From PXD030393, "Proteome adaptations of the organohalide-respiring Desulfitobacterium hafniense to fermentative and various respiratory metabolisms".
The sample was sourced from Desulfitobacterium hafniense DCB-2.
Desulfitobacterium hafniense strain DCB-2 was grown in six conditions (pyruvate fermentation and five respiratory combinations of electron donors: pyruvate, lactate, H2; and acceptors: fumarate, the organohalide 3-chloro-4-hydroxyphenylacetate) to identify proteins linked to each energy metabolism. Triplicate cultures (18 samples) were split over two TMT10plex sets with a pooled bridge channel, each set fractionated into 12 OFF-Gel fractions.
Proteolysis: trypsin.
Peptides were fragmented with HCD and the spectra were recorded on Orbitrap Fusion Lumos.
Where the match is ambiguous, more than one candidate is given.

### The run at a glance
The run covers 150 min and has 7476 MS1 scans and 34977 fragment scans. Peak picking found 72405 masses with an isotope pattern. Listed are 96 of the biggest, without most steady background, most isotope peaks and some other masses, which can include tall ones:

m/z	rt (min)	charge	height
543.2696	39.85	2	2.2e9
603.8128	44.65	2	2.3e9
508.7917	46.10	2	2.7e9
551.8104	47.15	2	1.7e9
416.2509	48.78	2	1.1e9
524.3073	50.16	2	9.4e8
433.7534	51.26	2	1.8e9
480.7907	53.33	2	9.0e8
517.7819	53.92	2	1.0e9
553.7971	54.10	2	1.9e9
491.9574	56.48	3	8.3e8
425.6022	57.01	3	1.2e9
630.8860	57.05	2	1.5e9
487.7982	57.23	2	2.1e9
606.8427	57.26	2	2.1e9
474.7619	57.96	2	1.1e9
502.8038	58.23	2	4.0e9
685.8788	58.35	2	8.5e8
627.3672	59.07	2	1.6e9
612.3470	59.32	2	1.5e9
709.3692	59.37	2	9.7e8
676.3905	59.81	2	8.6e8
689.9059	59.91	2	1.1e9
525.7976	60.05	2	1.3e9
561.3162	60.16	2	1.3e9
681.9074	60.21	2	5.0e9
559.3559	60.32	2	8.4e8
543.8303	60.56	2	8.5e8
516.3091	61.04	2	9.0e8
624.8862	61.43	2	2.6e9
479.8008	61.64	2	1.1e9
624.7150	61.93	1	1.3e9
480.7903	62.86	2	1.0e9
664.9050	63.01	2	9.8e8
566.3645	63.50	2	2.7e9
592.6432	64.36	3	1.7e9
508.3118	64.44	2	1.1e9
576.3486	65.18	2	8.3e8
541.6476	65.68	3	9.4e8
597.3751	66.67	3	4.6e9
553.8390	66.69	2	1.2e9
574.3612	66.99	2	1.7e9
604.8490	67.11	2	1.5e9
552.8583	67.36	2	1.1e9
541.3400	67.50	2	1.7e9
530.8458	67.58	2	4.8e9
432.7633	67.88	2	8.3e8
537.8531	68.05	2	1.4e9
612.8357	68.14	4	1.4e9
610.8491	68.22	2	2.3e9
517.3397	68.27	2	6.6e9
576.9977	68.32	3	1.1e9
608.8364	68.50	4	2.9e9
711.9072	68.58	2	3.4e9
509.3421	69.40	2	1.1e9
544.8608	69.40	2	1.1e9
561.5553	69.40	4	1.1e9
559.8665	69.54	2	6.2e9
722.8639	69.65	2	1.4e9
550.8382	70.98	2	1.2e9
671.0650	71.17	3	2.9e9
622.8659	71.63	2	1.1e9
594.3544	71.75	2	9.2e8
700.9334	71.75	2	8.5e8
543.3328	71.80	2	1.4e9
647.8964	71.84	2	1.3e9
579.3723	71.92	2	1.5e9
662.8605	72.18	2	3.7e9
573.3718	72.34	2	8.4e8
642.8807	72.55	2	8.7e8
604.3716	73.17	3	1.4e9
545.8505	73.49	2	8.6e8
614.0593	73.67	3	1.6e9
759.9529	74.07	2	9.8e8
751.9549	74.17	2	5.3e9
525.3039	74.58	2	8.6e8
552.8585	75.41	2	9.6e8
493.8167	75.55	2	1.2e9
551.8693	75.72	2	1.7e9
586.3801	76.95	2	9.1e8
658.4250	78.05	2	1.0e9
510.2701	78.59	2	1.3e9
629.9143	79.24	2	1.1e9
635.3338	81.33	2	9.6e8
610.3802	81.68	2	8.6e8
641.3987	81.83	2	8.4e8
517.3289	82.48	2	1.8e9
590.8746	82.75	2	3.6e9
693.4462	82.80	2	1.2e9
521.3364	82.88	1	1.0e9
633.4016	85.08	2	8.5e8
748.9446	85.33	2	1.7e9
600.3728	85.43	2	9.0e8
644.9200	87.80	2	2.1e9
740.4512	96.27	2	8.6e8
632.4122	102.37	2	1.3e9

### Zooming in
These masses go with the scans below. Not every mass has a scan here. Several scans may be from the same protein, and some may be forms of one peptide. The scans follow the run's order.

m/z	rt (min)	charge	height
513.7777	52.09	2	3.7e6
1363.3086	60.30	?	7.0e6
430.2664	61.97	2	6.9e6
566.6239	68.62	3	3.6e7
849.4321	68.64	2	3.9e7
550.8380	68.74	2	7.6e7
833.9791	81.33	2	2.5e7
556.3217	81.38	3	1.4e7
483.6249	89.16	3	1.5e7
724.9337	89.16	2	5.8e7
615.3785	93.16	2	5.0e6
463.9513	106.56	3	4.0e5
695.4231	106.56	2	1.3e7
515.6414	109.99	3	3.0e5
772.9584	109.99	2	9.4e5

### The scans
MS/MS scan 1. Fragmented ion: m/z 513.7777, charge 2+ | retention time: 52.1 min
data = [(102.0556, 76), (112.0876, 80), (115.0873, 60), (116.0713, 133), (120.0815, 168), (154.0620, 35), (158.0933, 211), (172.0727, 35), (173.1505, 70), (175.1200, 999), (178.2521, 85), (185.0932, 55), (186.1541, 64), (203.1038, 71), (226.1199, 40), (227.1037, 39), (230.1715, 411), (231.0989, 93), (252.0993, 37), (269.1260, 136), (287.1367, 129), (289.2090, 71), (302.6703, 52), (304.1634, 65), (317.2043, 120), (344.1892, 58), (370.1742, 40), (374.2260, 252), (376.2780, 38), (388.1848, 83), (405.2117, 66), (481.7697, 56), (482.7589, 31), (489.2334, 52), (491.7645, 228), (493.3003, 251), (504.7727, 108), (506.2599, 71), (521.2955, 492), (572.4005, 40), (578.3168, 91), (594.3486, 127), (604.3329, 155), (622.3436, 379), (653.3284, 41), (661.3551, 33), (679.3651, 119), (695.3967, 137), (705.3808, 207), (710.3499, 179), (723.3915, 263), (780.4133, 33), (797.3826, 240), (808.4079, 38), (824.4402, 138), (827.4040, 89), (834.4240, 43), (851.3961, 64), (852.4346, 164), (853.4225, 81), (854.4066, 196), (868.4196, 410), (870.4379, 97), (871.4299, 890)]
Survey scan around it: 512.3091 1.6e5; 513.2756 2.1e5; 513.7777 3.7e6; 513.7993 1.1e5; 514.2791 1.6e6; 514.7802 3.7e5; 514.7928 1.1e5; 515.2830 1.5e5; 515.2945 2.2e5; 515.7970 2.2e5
Peak identities: 175.1200 (y1), 304.1634 (y2), 405.2117 (y3), 506.2599 (y4), 653.3284 (y5), 710.3499 (y6), 317.2043 (b1), 374.2260 (b2), 521.2955 (b3), 622.3436 (b4), 723.3915 (b5), 852.4346 (b6), 158.0933 (y1-NH3), 287.1367 (y2-NH3), 388.1848 (y3-NH3), 489.2334 (y4-NH3), 604.3329 (b4-H2O), 705.3808 (b5-H2O), 834.4240 (b6-H2O), 289.2090 (a1), 493.3003 (a3), 594.3486 (a4), 695.3967 (a5), 824.4402 (a6), 504.7727 (prec-H2O 2+), 185.0932 (int(TT-H2O)), 203.1038 (int(TT)), 231.0989 (int(TE)), 102.0556 (Imm-E), 112.0876 (Imm-R-NH3), 120.0815 (Imm-F), 230.1715 (whole tag)
Peptide call: [TMT6plex]-SGFTTER
Confidence: 0.99
Competing matches: n/a

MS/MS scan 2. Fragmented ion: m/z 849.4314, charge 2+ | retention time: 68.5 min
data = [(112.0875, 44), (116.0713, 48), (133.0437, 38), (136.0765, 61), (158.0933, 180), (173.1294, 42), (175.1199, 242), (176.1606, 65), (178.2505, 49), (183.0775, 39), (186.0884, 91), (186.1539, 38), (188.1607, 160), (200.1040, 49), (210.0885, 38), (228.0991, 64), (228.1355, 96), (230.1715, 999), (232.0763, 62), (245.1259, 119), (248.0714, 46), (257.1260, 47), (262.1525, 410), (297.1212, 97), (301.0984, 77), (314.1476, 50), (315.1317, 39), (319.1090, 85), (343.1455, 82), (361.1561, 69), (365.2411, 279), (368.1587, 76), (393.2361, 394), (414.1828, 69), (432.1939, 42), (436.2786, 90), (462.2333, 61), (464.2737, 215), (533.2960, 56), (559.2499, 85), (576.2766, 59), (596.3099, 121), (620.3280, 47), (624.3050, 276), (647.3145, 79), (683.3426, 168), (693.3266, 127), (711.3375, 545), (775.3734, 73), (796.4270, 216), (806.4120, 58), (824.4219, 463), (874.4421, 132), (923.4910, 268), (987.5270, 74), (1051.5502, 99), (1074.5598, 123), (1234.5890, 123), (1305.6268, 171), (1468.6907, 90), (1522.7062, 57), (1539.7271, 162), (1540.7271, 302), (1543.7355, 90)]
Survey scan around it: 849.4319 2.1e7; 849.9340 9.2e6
Peak identities: 175.1199 (y1), 262.1525 (y2), 462.2333 (y4), 576.2766 (y5), 647.3145 (y6), 775.3734 (y7), 874.4421 (y8), 987.5270 (y9), 1074.5598 (y10), 1234.5890 (y11), 1305.6268 (y12), 393.2361 (b1), 464.2737 (b2), 624.3050 (b3), 711.3375 (b4), 824.4219 (b5), 923.4910 (b6), 1051.5502 (b7), 158.0933 (y1-NH3), 245.1259 (y2-NH3), 559.2499 (y5-NH3), 693.3266 (b4-H2O), 806.4120 (b5-H2O), 365.2411 (a1), 436.2786 (a2), 596.3099 (a3), 683.3426 (a4), 796.4270 (a5), 186.0884 (int(AN)), 200.1040 (int(QA)), 228.1355 (int(VQ)), 232.0763 (int(AC[Carbamidomethyl])), 248.0714 (int(C[Carbamidomethyl]S)), 257.1260 (int(ANA)), 297.1212 (int(NAE-H2O)), 301.0984 (int(AC[Carbamidomethyl]S-H2O)), 314.1476 (int(QAN)), 315.1317 (int(NAE)), 319.1090 (int(AC[Carbamidomethyl]S)), 343.1455 (int(C[Carbamidomethyl]SI-H2O)), 361.1561 (int(C[Carbamidomethyl]SI)), 432.1939 (int(AC[Carbamidomethyl]SI)), 112.0875 (Imm-R-NH3), 133.0437 (Imm-C(cam)), 136.0765 (Imm-Y), 230.1715 (whole tag)
Peptide call: [TMT6plex]-YAC[Carbamidomethyl]SIVQANAESR
Confidence: 0.99
Competing matches: n/a

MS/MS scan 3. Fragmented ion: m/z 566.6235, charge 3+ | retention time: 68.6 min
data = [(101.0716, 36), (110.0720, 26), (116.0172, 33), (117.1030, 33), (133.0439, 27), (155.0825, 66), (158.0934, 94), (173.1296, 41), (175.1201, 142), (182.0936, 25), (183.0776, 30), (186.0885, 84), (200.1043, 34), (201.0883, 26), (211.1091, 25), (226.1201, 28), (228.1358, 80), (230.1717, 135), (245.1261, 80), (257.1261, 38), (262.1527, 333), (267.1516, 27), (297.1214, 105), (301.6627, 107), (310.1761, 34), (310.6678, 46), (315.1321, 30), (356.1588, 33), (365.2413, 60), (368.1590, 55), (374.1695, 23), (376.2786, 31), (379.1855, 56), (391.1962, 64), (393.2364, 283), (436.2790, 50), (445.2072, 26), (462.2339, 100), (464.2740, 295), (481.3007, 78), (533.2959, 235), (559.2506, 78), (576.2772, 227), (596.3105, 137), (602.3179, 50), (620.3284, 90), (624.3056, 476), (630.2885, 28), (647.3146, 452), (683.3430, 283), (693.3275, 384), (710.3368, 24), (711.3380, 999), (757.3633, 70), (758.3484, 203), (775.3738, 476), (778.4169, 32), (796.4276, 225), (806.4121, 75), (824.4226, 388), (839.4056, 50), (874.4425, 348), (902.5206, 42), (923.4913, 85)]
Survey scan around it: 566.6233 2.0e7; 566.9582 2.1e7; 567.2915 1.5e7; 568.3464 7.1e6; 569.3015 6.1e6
Same neutral mass as scan 2, in a different charge state and at about the same time. The peaks in common include scan 2's b6, y1, y2, y4, y5, y6, y7 and y8.
Peak identities: 175.1201 (y1), 262.1527 (y2), 391.1962 (y3), 462.2339 (y4), 576.2772 (y5), 647.3146 (y6), 775.3738 (y7), 874.4425 (y8), 393.2364 (b1), 464.2740 (b2), 624.3056 (b3), 711.3380 (b4), 824.4226 (b5), 923.4913 (b6), 158.0934 (y1-NH3), 245.1261 (y2-NH3), 374.1695 (y3-NH3), 445.2072 (y4-NH3), 559.2506 (y5-NH3), 630.2885 (y6-NH3), 757.3633 (y7-H2O), 758.3484 (y7-NH3), 379.1855 (y7-H2O 2+), 693.3275 (b4-H2O), 806.4121 (b5-H2O), 365.2413 (a1), 436.2790 (a2), 596.3105 (a3), 683.3430 (a4), 796.4276 (a5), 183.0776 (int(AE-H2O)), 186.0885 (int(AN)), 200.1043 (int(QA)), 201.0883 (int(AE)), 228.1358 (int(VQ)), 257.1261 (int(ANA)), 297.1214 (int(NAE-H2O)), 315.1321 (int(NAE)), 101.0716 (Imm-Q), 133.0439 (Imm-C(cam)), 230.1717 (whole tag)
Peptide call: [TMT6plex]-YAC[Carbamidomethyl]SIVQANAESR
Confidence: 0.99
Competing matches: n/a

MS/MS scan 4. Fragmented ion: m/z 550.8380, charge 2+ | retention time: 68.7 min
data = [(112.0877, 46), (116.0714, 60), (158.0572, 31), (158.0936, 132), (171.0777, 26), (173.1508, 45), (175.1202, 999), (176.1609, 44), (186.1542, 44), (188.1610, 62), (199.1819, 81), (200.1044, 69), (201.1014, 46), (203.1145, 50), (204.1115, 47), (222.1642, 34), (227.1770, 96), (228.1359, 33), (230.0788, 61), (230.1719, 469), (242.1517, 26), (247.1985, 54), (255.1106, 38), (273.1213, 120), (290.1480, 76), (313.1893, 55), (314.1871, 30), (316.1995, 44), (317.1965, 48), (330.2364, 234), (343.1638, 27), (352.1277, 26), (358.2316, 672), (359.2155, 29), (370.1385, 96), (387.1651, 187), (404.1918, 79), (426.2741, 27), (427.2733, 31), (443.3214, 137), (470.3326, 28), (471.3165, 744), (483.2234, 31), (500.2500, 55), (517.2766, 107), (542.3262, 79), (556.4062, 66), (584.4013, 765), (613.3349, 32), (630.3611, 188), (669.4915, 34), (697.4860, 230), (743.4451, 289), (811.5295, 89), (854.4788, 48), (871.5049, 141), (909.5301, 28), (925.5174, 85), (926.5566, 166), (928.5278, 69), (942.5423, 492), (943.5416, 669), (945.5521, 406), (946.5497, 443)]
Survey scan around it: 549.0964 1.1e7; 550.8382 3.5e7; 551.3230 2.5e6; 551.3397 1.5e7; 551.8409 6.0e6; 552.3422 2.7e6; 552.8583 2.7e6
Peak identities: 175.1202 (y1), 290.1480 (y2), 404.1918 (y3), 517.2766 (y4), 630.3611 (y5), 743.4451 (y6), 358.2316 (b1), 471.3165 (b2), 584.4013 (b3), 697.4860 (b4), 811.5295 (b5), 926.5566 (b6), 158.0936 (y1-NH3), 273.1213 (y2-NH3), 387.1651 (y3-NH3), 500.2500 (y4-NH3), 613.3349 (y5-NH3), 909.5301 (b6-NH3), 330.2364 (a1), 443.3214 (a2), 556.4062 (a3), 669.4915 (a4), 542.3262 (prec-NH3 2+), 199.1819 (int(IL-CO)), 227.1770 (int(IL)), 228.1359 (int(IN)), 230.0788 (int(ND)), 343.1638 (int(IND)), 112.0877 (Imm-R-NH3), 230.1719 (whole tag)
Peptide call: [TMT6plex]-QILINDR
Confidence: 0.99
Competing matches: n/a

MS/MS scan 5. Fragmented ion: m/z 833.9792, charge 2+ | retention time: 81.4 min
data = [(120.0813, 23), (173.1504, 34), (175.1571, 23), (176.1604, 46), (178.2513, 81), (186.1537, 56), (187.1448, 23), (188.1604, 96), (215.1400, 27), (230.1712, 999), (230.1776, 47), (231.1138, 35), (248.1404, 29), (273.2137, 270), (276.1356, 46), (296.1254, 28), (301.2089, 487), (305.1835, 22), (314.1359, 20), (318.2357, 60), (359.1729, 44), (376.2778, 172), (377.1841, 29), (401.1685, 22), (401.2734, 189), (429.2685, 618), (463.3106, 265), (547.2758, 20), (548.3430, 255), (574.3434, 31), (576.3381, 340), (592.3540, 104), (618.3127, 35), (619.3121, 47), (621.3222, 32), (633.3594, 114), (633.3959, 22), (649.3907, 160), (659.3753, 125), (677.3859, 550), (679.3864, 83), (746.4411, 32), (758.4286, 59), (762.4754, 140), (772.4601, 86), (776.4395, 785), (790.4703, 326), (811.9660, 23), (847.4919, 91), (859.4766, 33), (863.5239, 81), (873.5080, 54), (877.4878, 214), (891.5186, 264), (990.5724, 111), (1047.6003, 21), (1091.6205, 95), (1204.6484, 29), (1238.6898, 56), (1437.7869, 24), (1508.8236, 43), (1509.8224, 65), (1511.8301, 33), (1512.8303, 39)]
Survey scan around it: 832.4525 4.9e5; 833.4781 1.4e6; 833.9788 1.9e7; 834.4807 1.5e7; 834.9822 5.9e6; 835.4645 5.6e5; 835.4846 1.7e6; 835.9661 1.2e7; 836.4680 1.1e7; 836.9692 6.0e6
Peak identities: 376.2778 (y1), 463.3106 (y2), 592.3540 (y3), 679.3864 (y4), 776.4395 (y5), 877.4878 (y6), 990.5724 (y7), 1091.6205 (y8), 1238.6898 (y9), 301.2089 (b1), 429.2685 (b2), 576.3381 (b3), 677.3859 (b4), 790.4703 (b5), 891.5186 (b6), 1204.6484 (b9), 574.3434 (y3-H2O), 758.4286 (y5-H2O), 859.4766 (y6-H2O), 659.3753 (b4-H2O), 772.4601 (b5-H2O), 873.5080 (b6-H2O), 273.2137 (a1), 401.2734 (a2), 548.3430 (a3), 649.3907 (a4), 762.4754 (a5), 863.5239 (a6), 187.1448 (int(TL-CO)), 215.1400 (int(TL)), 248.1404 (int(QF-CO)), 276.1356 (int(QF)), 296.1254 (int(PSE-H2O)), 314.1359 (int(PSE)), 359.1729 (int(QFT-H2O)), 377.1841 (int(QFT)), 401.1685 (int(PSES)), 120.0813 (Imm-F), 230.1712 (whole tag)
Peptide call: [TMT6plex]-AQFTLTPSESK[TMT6plex]
Confidence: 0.99
Competing matches: n/a

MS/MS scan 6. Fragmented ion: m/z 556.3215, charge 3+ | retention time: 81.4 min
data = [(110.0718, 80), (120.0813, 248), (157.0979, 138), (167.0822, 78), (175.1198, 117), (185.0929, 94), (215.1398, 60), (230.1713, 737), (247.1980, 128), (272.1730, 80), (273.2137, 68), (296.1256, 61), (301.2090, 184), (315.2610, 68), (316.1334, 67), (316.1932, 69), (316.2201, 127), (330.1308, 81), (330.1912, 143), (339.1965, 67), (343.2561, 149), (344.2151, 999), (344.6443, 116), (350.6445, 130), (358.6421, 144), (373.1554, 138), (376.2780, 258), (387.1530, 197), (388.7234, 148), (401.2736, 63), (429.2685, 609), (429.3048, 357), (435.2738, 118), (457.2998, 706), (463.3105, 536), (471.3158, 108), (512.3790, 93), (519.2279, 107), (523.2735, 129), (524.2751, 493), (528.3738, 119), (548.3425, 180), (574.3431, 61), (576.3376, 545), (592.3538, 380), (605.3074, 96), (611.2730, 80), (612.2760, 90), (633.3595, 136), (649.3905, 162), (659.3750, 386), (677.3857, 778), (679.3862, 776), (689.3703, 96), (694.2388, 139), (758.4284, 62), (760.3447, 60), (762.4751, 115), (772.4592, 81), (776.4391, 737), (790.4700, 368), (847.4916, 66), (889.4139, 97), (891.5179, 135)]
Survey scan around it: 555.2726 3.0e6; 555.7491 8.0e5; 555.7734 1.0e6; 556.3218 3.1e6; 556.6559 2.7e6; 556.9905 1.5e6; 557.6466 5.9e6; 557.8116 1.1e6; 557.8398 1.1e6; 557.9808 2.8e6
The same neutral mass as scan 5, in a different charge state and at about the same time. Shared peaks include scan 5's b4, b5, b6, y1, y2, y3, y4 and y5.
Peak identities: 376.2780 (y1), 463.3105 (y2), 592.3538 (y3), 679.3862 (y4), 776.4391 (y5), 388.7234 (y5 2+), 301.2090 (b1), 429.2685 (b2), 576.3376 (b3), 677.3857 (b4), 790.4700 (b5), 891.5179 (b6), 574.3431 (y3-H2O), 758.4284 (y5-H2O), 659.3750 (b4-H2O), 772.4592 (b5-H2O), 273.2137 (a1), 401.2736 (a2), 548.3425 (a3), 649.3905 (a4), 762.4751 (a5), 157.0979 (int(PS-CO)), 167.0822 (int(PS-H2O)), 185.0929 (int(PS)), 215.1398 (int(TL)), 120.0813 (Imm-F), 230.1713 (whole tag)
Peptide call: [TMT6plex]-AQFTLTPSESK[TMT6plex]
Confidence: 0.99
Competing matches: n/a

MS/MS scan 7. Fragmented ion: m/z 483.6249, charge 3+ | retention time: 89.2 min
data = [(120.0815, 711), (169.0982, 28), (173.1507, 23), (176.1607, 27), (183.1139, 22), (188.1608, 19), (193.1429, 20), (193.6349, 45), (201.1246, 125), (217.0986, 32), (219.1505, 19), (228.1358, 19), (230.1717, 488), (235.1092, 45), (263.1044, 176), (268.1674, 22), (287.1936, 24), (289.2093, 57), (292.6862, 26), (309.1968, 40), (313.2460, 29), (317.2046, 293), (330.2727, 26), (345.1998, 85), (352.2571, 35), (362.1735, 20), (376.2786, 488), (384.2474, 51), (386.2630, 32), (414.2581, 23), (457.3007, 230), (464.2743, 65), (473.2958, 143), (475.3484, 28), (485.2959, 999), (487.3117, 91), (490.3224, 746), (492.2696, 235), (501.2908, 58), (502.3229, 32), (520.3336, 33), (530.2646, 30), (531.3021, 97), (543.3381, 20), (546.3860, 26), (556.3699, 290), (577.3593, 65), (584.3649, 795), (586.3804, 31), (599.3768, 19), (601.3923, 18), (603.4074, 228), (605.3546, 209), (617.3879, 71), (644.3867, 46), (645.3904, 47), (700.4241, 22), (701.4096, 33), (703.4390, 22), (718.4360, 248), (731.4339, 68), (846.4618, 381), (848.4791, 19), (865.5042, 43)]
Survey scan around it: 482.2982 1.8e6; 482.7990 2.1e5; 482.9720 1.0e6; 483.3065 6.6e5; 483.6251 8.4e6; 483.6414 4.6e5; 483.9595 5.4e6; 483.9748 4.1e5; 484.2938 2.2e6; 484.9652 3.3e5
Peak identities: 376.2786 (y1), 490.3224 (y2), 603.4074 (y3), 718.4360 (y4), 865.5042 (y5), 317.2046 (b1), 414.2581 (b2), 485.2959 (b3), 584.3649 (b4), 731.4339 (b5), 846.4618 (b6), 473.2958 (y2-NH3), 586.3804 (y3-NH3), 700.4241 (y4-H2O), 701.4096 (y4-NH3), 848.4791 (y5-NH3), 289.2093 (a1), 386.2630 (a2), 457.3007 (a3), 556.3699 (a4), 703.4390 (a5), 169.0982 (int(PA)), 228.1358 (int(LN)), 235.1092 (int(FD-CO)), 263.1044 (int(FD)), 268.1674 (int(PAV)), 362.1735 (int(VFD)), 530.2646 (int(PAVFD)), 120.0815 (Imm-F), 230.1717 (whole tag)
Peptide call: [TMT6plex]-SPAVFDLNK[TMT6plex]
Confidence: 0.99
Competing matches: n/a

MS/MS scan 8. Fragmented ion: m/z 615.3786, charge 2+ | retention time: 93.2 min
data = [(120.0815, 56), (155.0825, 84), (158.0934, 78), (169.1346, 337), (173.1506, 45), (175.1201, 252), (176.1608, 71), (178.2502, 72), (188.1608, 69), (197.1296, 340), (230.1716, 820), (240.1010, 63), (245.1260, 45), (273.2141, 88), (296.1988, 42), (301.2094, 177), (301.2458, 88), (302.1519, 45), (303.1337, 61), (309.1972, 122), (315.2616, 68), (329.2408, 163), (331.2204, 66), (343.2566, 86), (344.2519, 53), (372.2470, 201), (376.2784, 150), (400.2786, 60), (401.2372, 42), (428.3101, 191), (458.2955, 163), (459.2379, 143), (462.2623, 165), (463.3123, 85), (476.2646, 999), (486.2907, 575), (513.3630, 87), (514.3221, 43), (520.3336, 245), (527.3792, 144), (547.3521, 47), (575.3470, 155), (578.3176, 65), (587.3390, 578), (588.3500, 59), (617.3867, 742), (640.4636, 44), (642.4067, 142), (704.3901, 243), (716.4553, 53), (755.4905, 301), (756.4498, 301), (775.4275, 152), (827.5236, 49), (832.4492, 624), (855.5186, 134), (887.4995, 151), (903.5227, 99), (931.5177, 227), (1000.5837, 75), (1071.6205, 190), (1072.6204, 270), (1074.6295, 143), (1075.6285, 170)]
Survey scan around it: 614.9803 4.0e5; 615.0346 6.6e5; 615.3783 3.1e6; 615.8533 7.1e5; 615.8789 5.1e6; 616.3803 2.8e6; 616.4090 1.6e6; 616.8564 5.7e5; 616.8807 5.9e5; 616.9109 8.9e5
Peak identities: 175.1201 (y1), 588.3500 (y5), 887.4995 (y8), 343.2566 (b1), 400.2786 (b2), 513.3630 (b3), 642.4067 (b4), 756.4498 (b5), 855.5186 (b6), 158.0934 (y1-NH3), 245.1260 (y2-NH3), 315.2616 (a1), 827.5236 (a6), 230.1716 (whole tag)
Peptide call: [TMT6plex]-LGLENVLSR
Confidence: 0.90
Competing matches: n/a

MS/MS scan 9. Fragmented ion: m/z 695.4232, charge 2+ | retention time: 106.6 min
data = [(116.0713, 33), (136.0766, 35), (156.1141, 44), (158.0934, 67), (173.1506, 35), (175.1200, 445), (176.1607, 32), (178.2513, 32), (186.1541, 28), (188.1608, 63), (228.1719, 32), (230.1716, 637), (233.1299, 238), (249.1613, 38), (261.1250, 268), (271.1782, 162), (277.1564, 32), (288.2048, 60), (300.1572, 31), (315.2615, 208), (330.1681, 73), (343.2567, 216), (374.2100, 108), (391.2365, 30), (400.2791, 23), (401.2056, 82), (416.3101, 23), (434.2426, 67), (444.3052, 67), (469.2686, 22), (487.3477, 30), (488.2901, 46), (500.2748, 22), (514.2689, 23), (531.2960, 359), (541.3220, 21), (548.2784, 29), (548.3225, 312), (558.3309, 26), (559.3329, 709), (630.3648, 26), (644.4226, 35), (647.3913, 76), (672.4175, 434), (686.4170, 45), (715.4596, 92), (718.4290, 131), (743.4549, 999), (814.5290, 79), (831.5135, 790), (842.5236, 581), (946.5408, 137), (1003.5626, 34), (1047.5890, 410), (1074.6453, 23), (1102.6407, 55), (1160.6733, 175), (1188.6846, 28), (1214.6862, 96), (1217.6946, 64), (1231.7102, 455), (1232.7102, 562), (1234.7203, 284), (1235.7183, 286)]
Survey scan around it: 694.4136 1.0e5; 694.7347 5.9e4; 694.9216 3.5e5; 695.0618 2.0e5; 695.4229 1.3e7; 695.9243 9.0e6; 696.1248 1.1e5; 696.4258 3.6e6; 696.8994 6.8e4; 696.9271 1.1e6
Peak identities: 175.1200 (y1), 288.2048 (y2), 548.3225 (y4), 647.3913 (y5), 718.4290 (y6), 831.5135 (y7), 946.5408 (y8), 1047.5890 (y9), 343.2567 (b1), 444.3052 (b2), 559.3329 (b3), 672.4175 (b4), 743.4549 (b5), 842.5236 (b6), 1102.6407 (b8), 158.0934 (y1-NH3), 271.1782 (y2-NH3), 434.2426 (y3-NH3), 531.2960 (y4-NH3), 630.3648 (y5-NH3), 541.3220 (b3-H2O), 315.2615 (a1), 416.3101 (a2), 644.4226 (a4), 715.4596 (a5), 814.5290 (a6), 1074.6453 (a8), 686.4170 (prec-H2O 2+), 233.1299 (int(PY-CO)), 249.1613 (int(YL-CO)), 261.1250 (int(PY)), 277.1564 (int(YL)), 300.1572 (int(DLA)), 330.1681 (int(TDL)), 374.2100 (int(PYL)), 401.2056 (int(TDLA)), 136.0766 (Imm-Y), 230.1716 (whole tag)
Peptide call: [TMT6plex]-LTDLAVPYLR
Confidence: 0.99
Competing matches: n/a

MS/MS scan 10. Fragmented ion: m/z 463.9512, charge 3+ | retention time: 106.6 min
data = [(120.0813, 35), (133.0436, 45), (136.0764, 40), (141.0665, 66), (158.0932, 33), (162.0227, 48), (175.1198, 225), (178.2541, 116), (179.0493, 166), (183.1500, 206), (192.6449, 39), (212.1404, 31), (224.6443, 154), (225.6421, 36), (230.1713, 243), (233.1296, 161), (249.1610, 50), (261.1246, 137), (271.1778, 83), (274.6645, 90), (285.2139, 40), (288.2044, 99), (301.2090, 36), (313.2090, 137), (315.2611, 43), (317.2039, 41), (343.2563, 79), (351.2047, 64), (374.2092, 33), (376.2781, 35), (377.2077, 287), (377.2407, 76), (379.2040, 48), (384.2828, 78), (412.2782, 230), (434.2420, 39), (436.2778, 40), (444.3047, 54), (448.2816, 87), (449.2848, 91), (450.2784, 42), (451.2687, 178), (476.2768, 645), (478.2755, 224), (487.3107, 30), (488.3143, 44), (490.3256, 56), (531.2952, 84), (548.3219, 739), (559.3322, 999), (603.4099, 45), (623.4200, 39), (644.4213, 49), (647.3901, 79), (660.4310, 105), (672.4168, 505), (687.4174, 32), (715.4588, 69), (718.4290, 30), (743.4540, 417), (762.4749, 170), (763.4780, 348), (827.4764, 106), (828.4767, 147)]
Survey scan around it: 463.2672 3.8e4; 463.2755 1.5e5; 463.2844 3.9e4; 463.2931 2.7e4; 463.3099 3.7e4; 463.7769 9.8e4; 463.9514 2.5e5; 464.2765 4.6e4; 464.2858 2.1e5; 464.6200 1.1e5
The same neutral mass as scan 9, at another charge and at about the same time. Recurring here: that scan's b3, b4, b5, y1, y2, y4, y5 and y6.
Peak identities: 175.1198 (y1), 288.2044 (y2), 451.2687 (y3), 548.3219 (y4), 274.6645 (y4 2+), 647.3901 (y5), 718.4290 (y6), 343.2563 (b1), 444.3047 (b2), 559.3322 (b3), 672.4168 (b4), 743.4540 (b5), 158.0932 (y1-NH3), 271.1778 (y2-NH3), 434.2420 (y3-NH3), 531.2952 (y4-NH3), 351.2047 (y6-NH3 2+), 315.2611 (a1), 644.4213 (a4), 715.4588 (a5), 233.1296 (int(PY-CO)), 261.1246 (int(PY)), 374.2092 (int(PYL)), 136.0764 (Imm-Y), 230.1713 (whole tag)
Peptide call: [TMT6plex]-LTDLAVPYLR
Confidence: 0.99
Competing matches: n/a

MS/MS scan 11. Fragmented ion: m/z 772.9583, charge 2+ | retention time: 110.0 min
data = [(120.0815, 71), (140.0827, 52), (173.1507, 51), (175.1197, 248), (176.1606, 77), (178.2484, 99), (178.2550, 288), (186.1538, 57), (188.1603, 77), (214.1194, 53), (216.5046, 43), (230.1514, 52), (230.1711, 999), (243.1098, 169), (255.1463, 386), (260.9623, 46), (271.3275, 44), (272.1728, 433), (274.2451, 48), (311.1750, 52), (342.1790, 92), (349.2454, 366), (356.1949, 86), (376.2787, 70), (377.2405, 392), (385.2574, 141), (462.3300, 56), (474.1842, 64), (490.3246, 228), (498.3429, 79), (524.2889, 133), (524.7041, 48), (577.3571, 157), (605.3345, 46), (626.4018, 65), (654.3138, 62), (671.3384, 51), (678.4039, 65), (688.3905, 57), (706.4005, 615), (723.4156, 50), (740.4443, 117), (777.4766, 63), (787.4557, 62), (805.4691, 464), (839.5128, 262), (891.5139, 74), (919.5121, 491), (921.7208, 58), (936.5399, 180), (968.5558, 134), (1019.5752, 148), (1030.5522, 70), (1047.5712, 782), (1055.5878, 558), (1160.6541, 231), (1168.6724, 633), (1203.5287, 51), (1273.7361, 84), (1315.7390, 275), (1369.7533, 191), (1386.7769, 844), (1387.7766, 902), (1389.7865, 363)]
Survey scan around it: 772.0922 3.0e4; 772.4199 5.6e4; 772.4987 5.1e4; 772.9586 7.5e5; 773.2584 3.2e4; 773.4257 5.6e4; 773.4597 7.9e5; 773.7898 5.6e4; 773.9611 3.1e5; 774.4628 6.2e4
Peak identities: 175.1197 (y1), 272.1728 (y2), 385.2574 (y3), 498.3429 (y4), 626.4018 (y5), 740.4443 (y6), 839.5128 (y7), 968.5558 (y8), 1055.5878 (y9), 1168.6724 (y10), 377.2405 (b1), 490.3246 (b2), 577.3571 (b3), 706.4005 (b4), 805.4691 (b5), 919.5121 (b6), 1047.5712 (b7), 1160.6541 (b8), 1273.7361 (b9), 255.1463 (y2-NH3), 723.4156 (y6-NH3), 688.3905 (b4-H2O), 787.4557 (b5-H2O), 1030.5522 (b7-NH3), 349.2454 (a1), 462.3300 (a2), 678.4039 (a4), 777.4766 (a5), 891.5139 (a6), 1019.5752 (a7), 214.1194 (int(VN)), 243.1098 (int(NQ)), 342.1790 (int(VNQ)), 356.1949 (int(NQI)), 120.0815 (Imm-F), 230.1711 (whole tag)
Peptide call: [TMT6plex]-FLSEVNQIIPR
Confidence: 0.99
Competing matches: n/a

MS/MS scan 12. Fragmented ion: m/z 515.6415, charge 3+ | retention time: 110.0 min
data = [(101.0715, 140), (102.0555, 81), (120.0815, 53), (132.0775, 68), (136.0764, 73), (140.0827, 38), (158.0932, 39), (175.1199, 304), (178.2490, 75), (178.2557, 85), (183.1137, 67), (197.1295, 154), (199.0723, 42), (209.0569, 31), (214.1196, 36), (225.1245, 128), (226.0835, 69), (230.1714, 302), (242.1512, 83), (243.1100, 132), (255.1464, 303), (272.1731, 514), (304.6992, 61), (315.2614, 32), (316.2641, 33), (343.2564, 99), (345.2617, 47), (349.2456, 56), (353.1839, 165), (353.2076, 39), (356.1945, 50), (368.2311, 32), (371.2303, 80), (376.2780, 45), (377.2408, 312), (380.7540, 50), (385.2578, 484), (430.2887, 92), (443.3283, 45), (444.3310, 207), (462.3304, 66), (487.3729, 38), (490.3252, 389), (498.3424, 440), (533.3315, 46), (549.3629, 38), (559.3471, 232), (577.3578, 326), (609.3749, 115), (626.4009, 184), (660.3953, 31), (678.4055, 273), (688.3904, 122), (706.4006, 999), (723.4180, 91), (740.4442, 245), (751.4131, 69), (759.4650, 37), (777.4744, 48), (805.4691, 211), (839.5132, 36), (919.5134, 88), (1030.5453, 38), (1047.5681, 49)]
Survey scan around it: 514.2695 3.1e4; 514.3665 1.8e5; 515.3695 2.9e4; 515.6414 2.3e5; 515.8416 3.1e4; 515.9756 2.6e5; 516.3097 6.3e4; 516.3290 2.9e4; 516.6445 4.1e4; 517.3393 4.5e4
Same neutral mass as scan 11, in a different charge state and at about the same time. Shared peaks include scan 11's b7, y1, y2, y3, y4, y5, y6 and y7.
Peak identities: 175.1199 (y1), 272.1731 (y2), 385.2578 (y3), 498.3424 (y4), 626.4009 (y5), 740.4442 (y6), 839.5132 (y7), 377.2408 (b1), 490.3252 (b2), 577.3578 (b3), 706.4006 (b4), 805.4691 (b5), 919.5134 (b6), 1047.5681 (b7), 158.0932 (y1-NH3), 255.1464 (y2-NH3), 368.2311 (y3-NH3), 609.3749 (y5-NH3), 723.4180 (y6-NH3), 559.3471 (b3-H2O), 688.3904 (b4-H2O), 1030.5453 (b7-NH3), 349.2456 (a1), 462.3304 (a2), 549.3629 (a3), 678.4055 (a4), 777.4744 (a5), 214.1196 (int(VN)), 242.1512 (int(QI)), 243.1100 (int(NQ)), 356.1945 (int(NQI)), 101.0715 (Imm-Q), 102.0555 (Imm-E), 120.0815 (Imm-F), 230.1714 (whole tag)
Peptide call: [TMT6plex]-FLSEVNQIIPR
Confidence: 0.99
Competing matches: n/a

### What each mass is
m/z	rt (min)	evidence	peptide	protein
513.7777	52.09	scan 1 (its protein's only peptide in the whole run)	[TMT6plex]-SGFTTER	Type I phosphodiesterase/nucleotide pyrophosphatase (B8G0G8) (rests on one peptide)
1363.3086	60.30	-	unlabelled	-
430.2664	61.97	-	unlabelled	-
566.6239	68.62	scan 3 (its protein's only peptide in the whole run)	[TMT6plex]-YAC[Carbamidomethyl]SIVQANAESR	Uncharacterized protein (B8FPL5) (rests on one peptide)
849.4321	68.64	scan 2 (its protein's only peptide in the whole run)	[TMT6plex]-YAC[Carbamidomethyl]SIVQANAESR	Uncharacterized protein (B8FPL5) (rests on one peptide)
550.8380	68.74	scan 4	[TMT6plex]-QILINDR	gltX
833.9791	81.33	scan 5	[TMT6plex]-AQFTLTPSESK[TMT6plex]	Uncharacterized protein (B8FXC8)
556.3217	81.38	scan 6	[TMT6plex]-AQFTLTPSESK[TMT6plex]	Uncharacterized protein (B8FXC8)
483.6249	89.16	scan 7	[TMT6plex]-SPAVFDLNK[TMT6plex]	gltX
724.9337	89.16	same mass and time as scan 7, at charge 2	[TMT6plex]-SPAVFDLNK[TMT6plex]	gltX
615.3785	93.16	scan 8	[TMT6plex]-LGLENVLSR	gltX
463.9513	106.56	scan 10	[TMT6plex]-LTDLAVPYLR	gltX
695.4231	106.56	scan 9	[TMT6plex]-LTDLAVPYLR	gltX
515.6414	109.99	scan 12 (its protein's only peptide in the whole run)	[TMT6plex]-FLSEVNQIIPR	Teichoic acid D-alanyltransferase (B8FZF1) (rests on one peptide)
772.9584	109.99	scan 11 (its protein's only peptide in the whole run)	[TMT6plex]-FLSEVNQIIPR	Teichoic acid D-alanyltransferase (B8FZF1) (rests on one peptide)

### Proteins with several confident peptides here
- Scans 4, 7, 8, 9 and 10: 4 peptides of Glutamate--tRNA ligase (gltX, Q250Q8). These scans cover residues 161-167, 307-315, 332-341 and 468-476 of its 488 residues.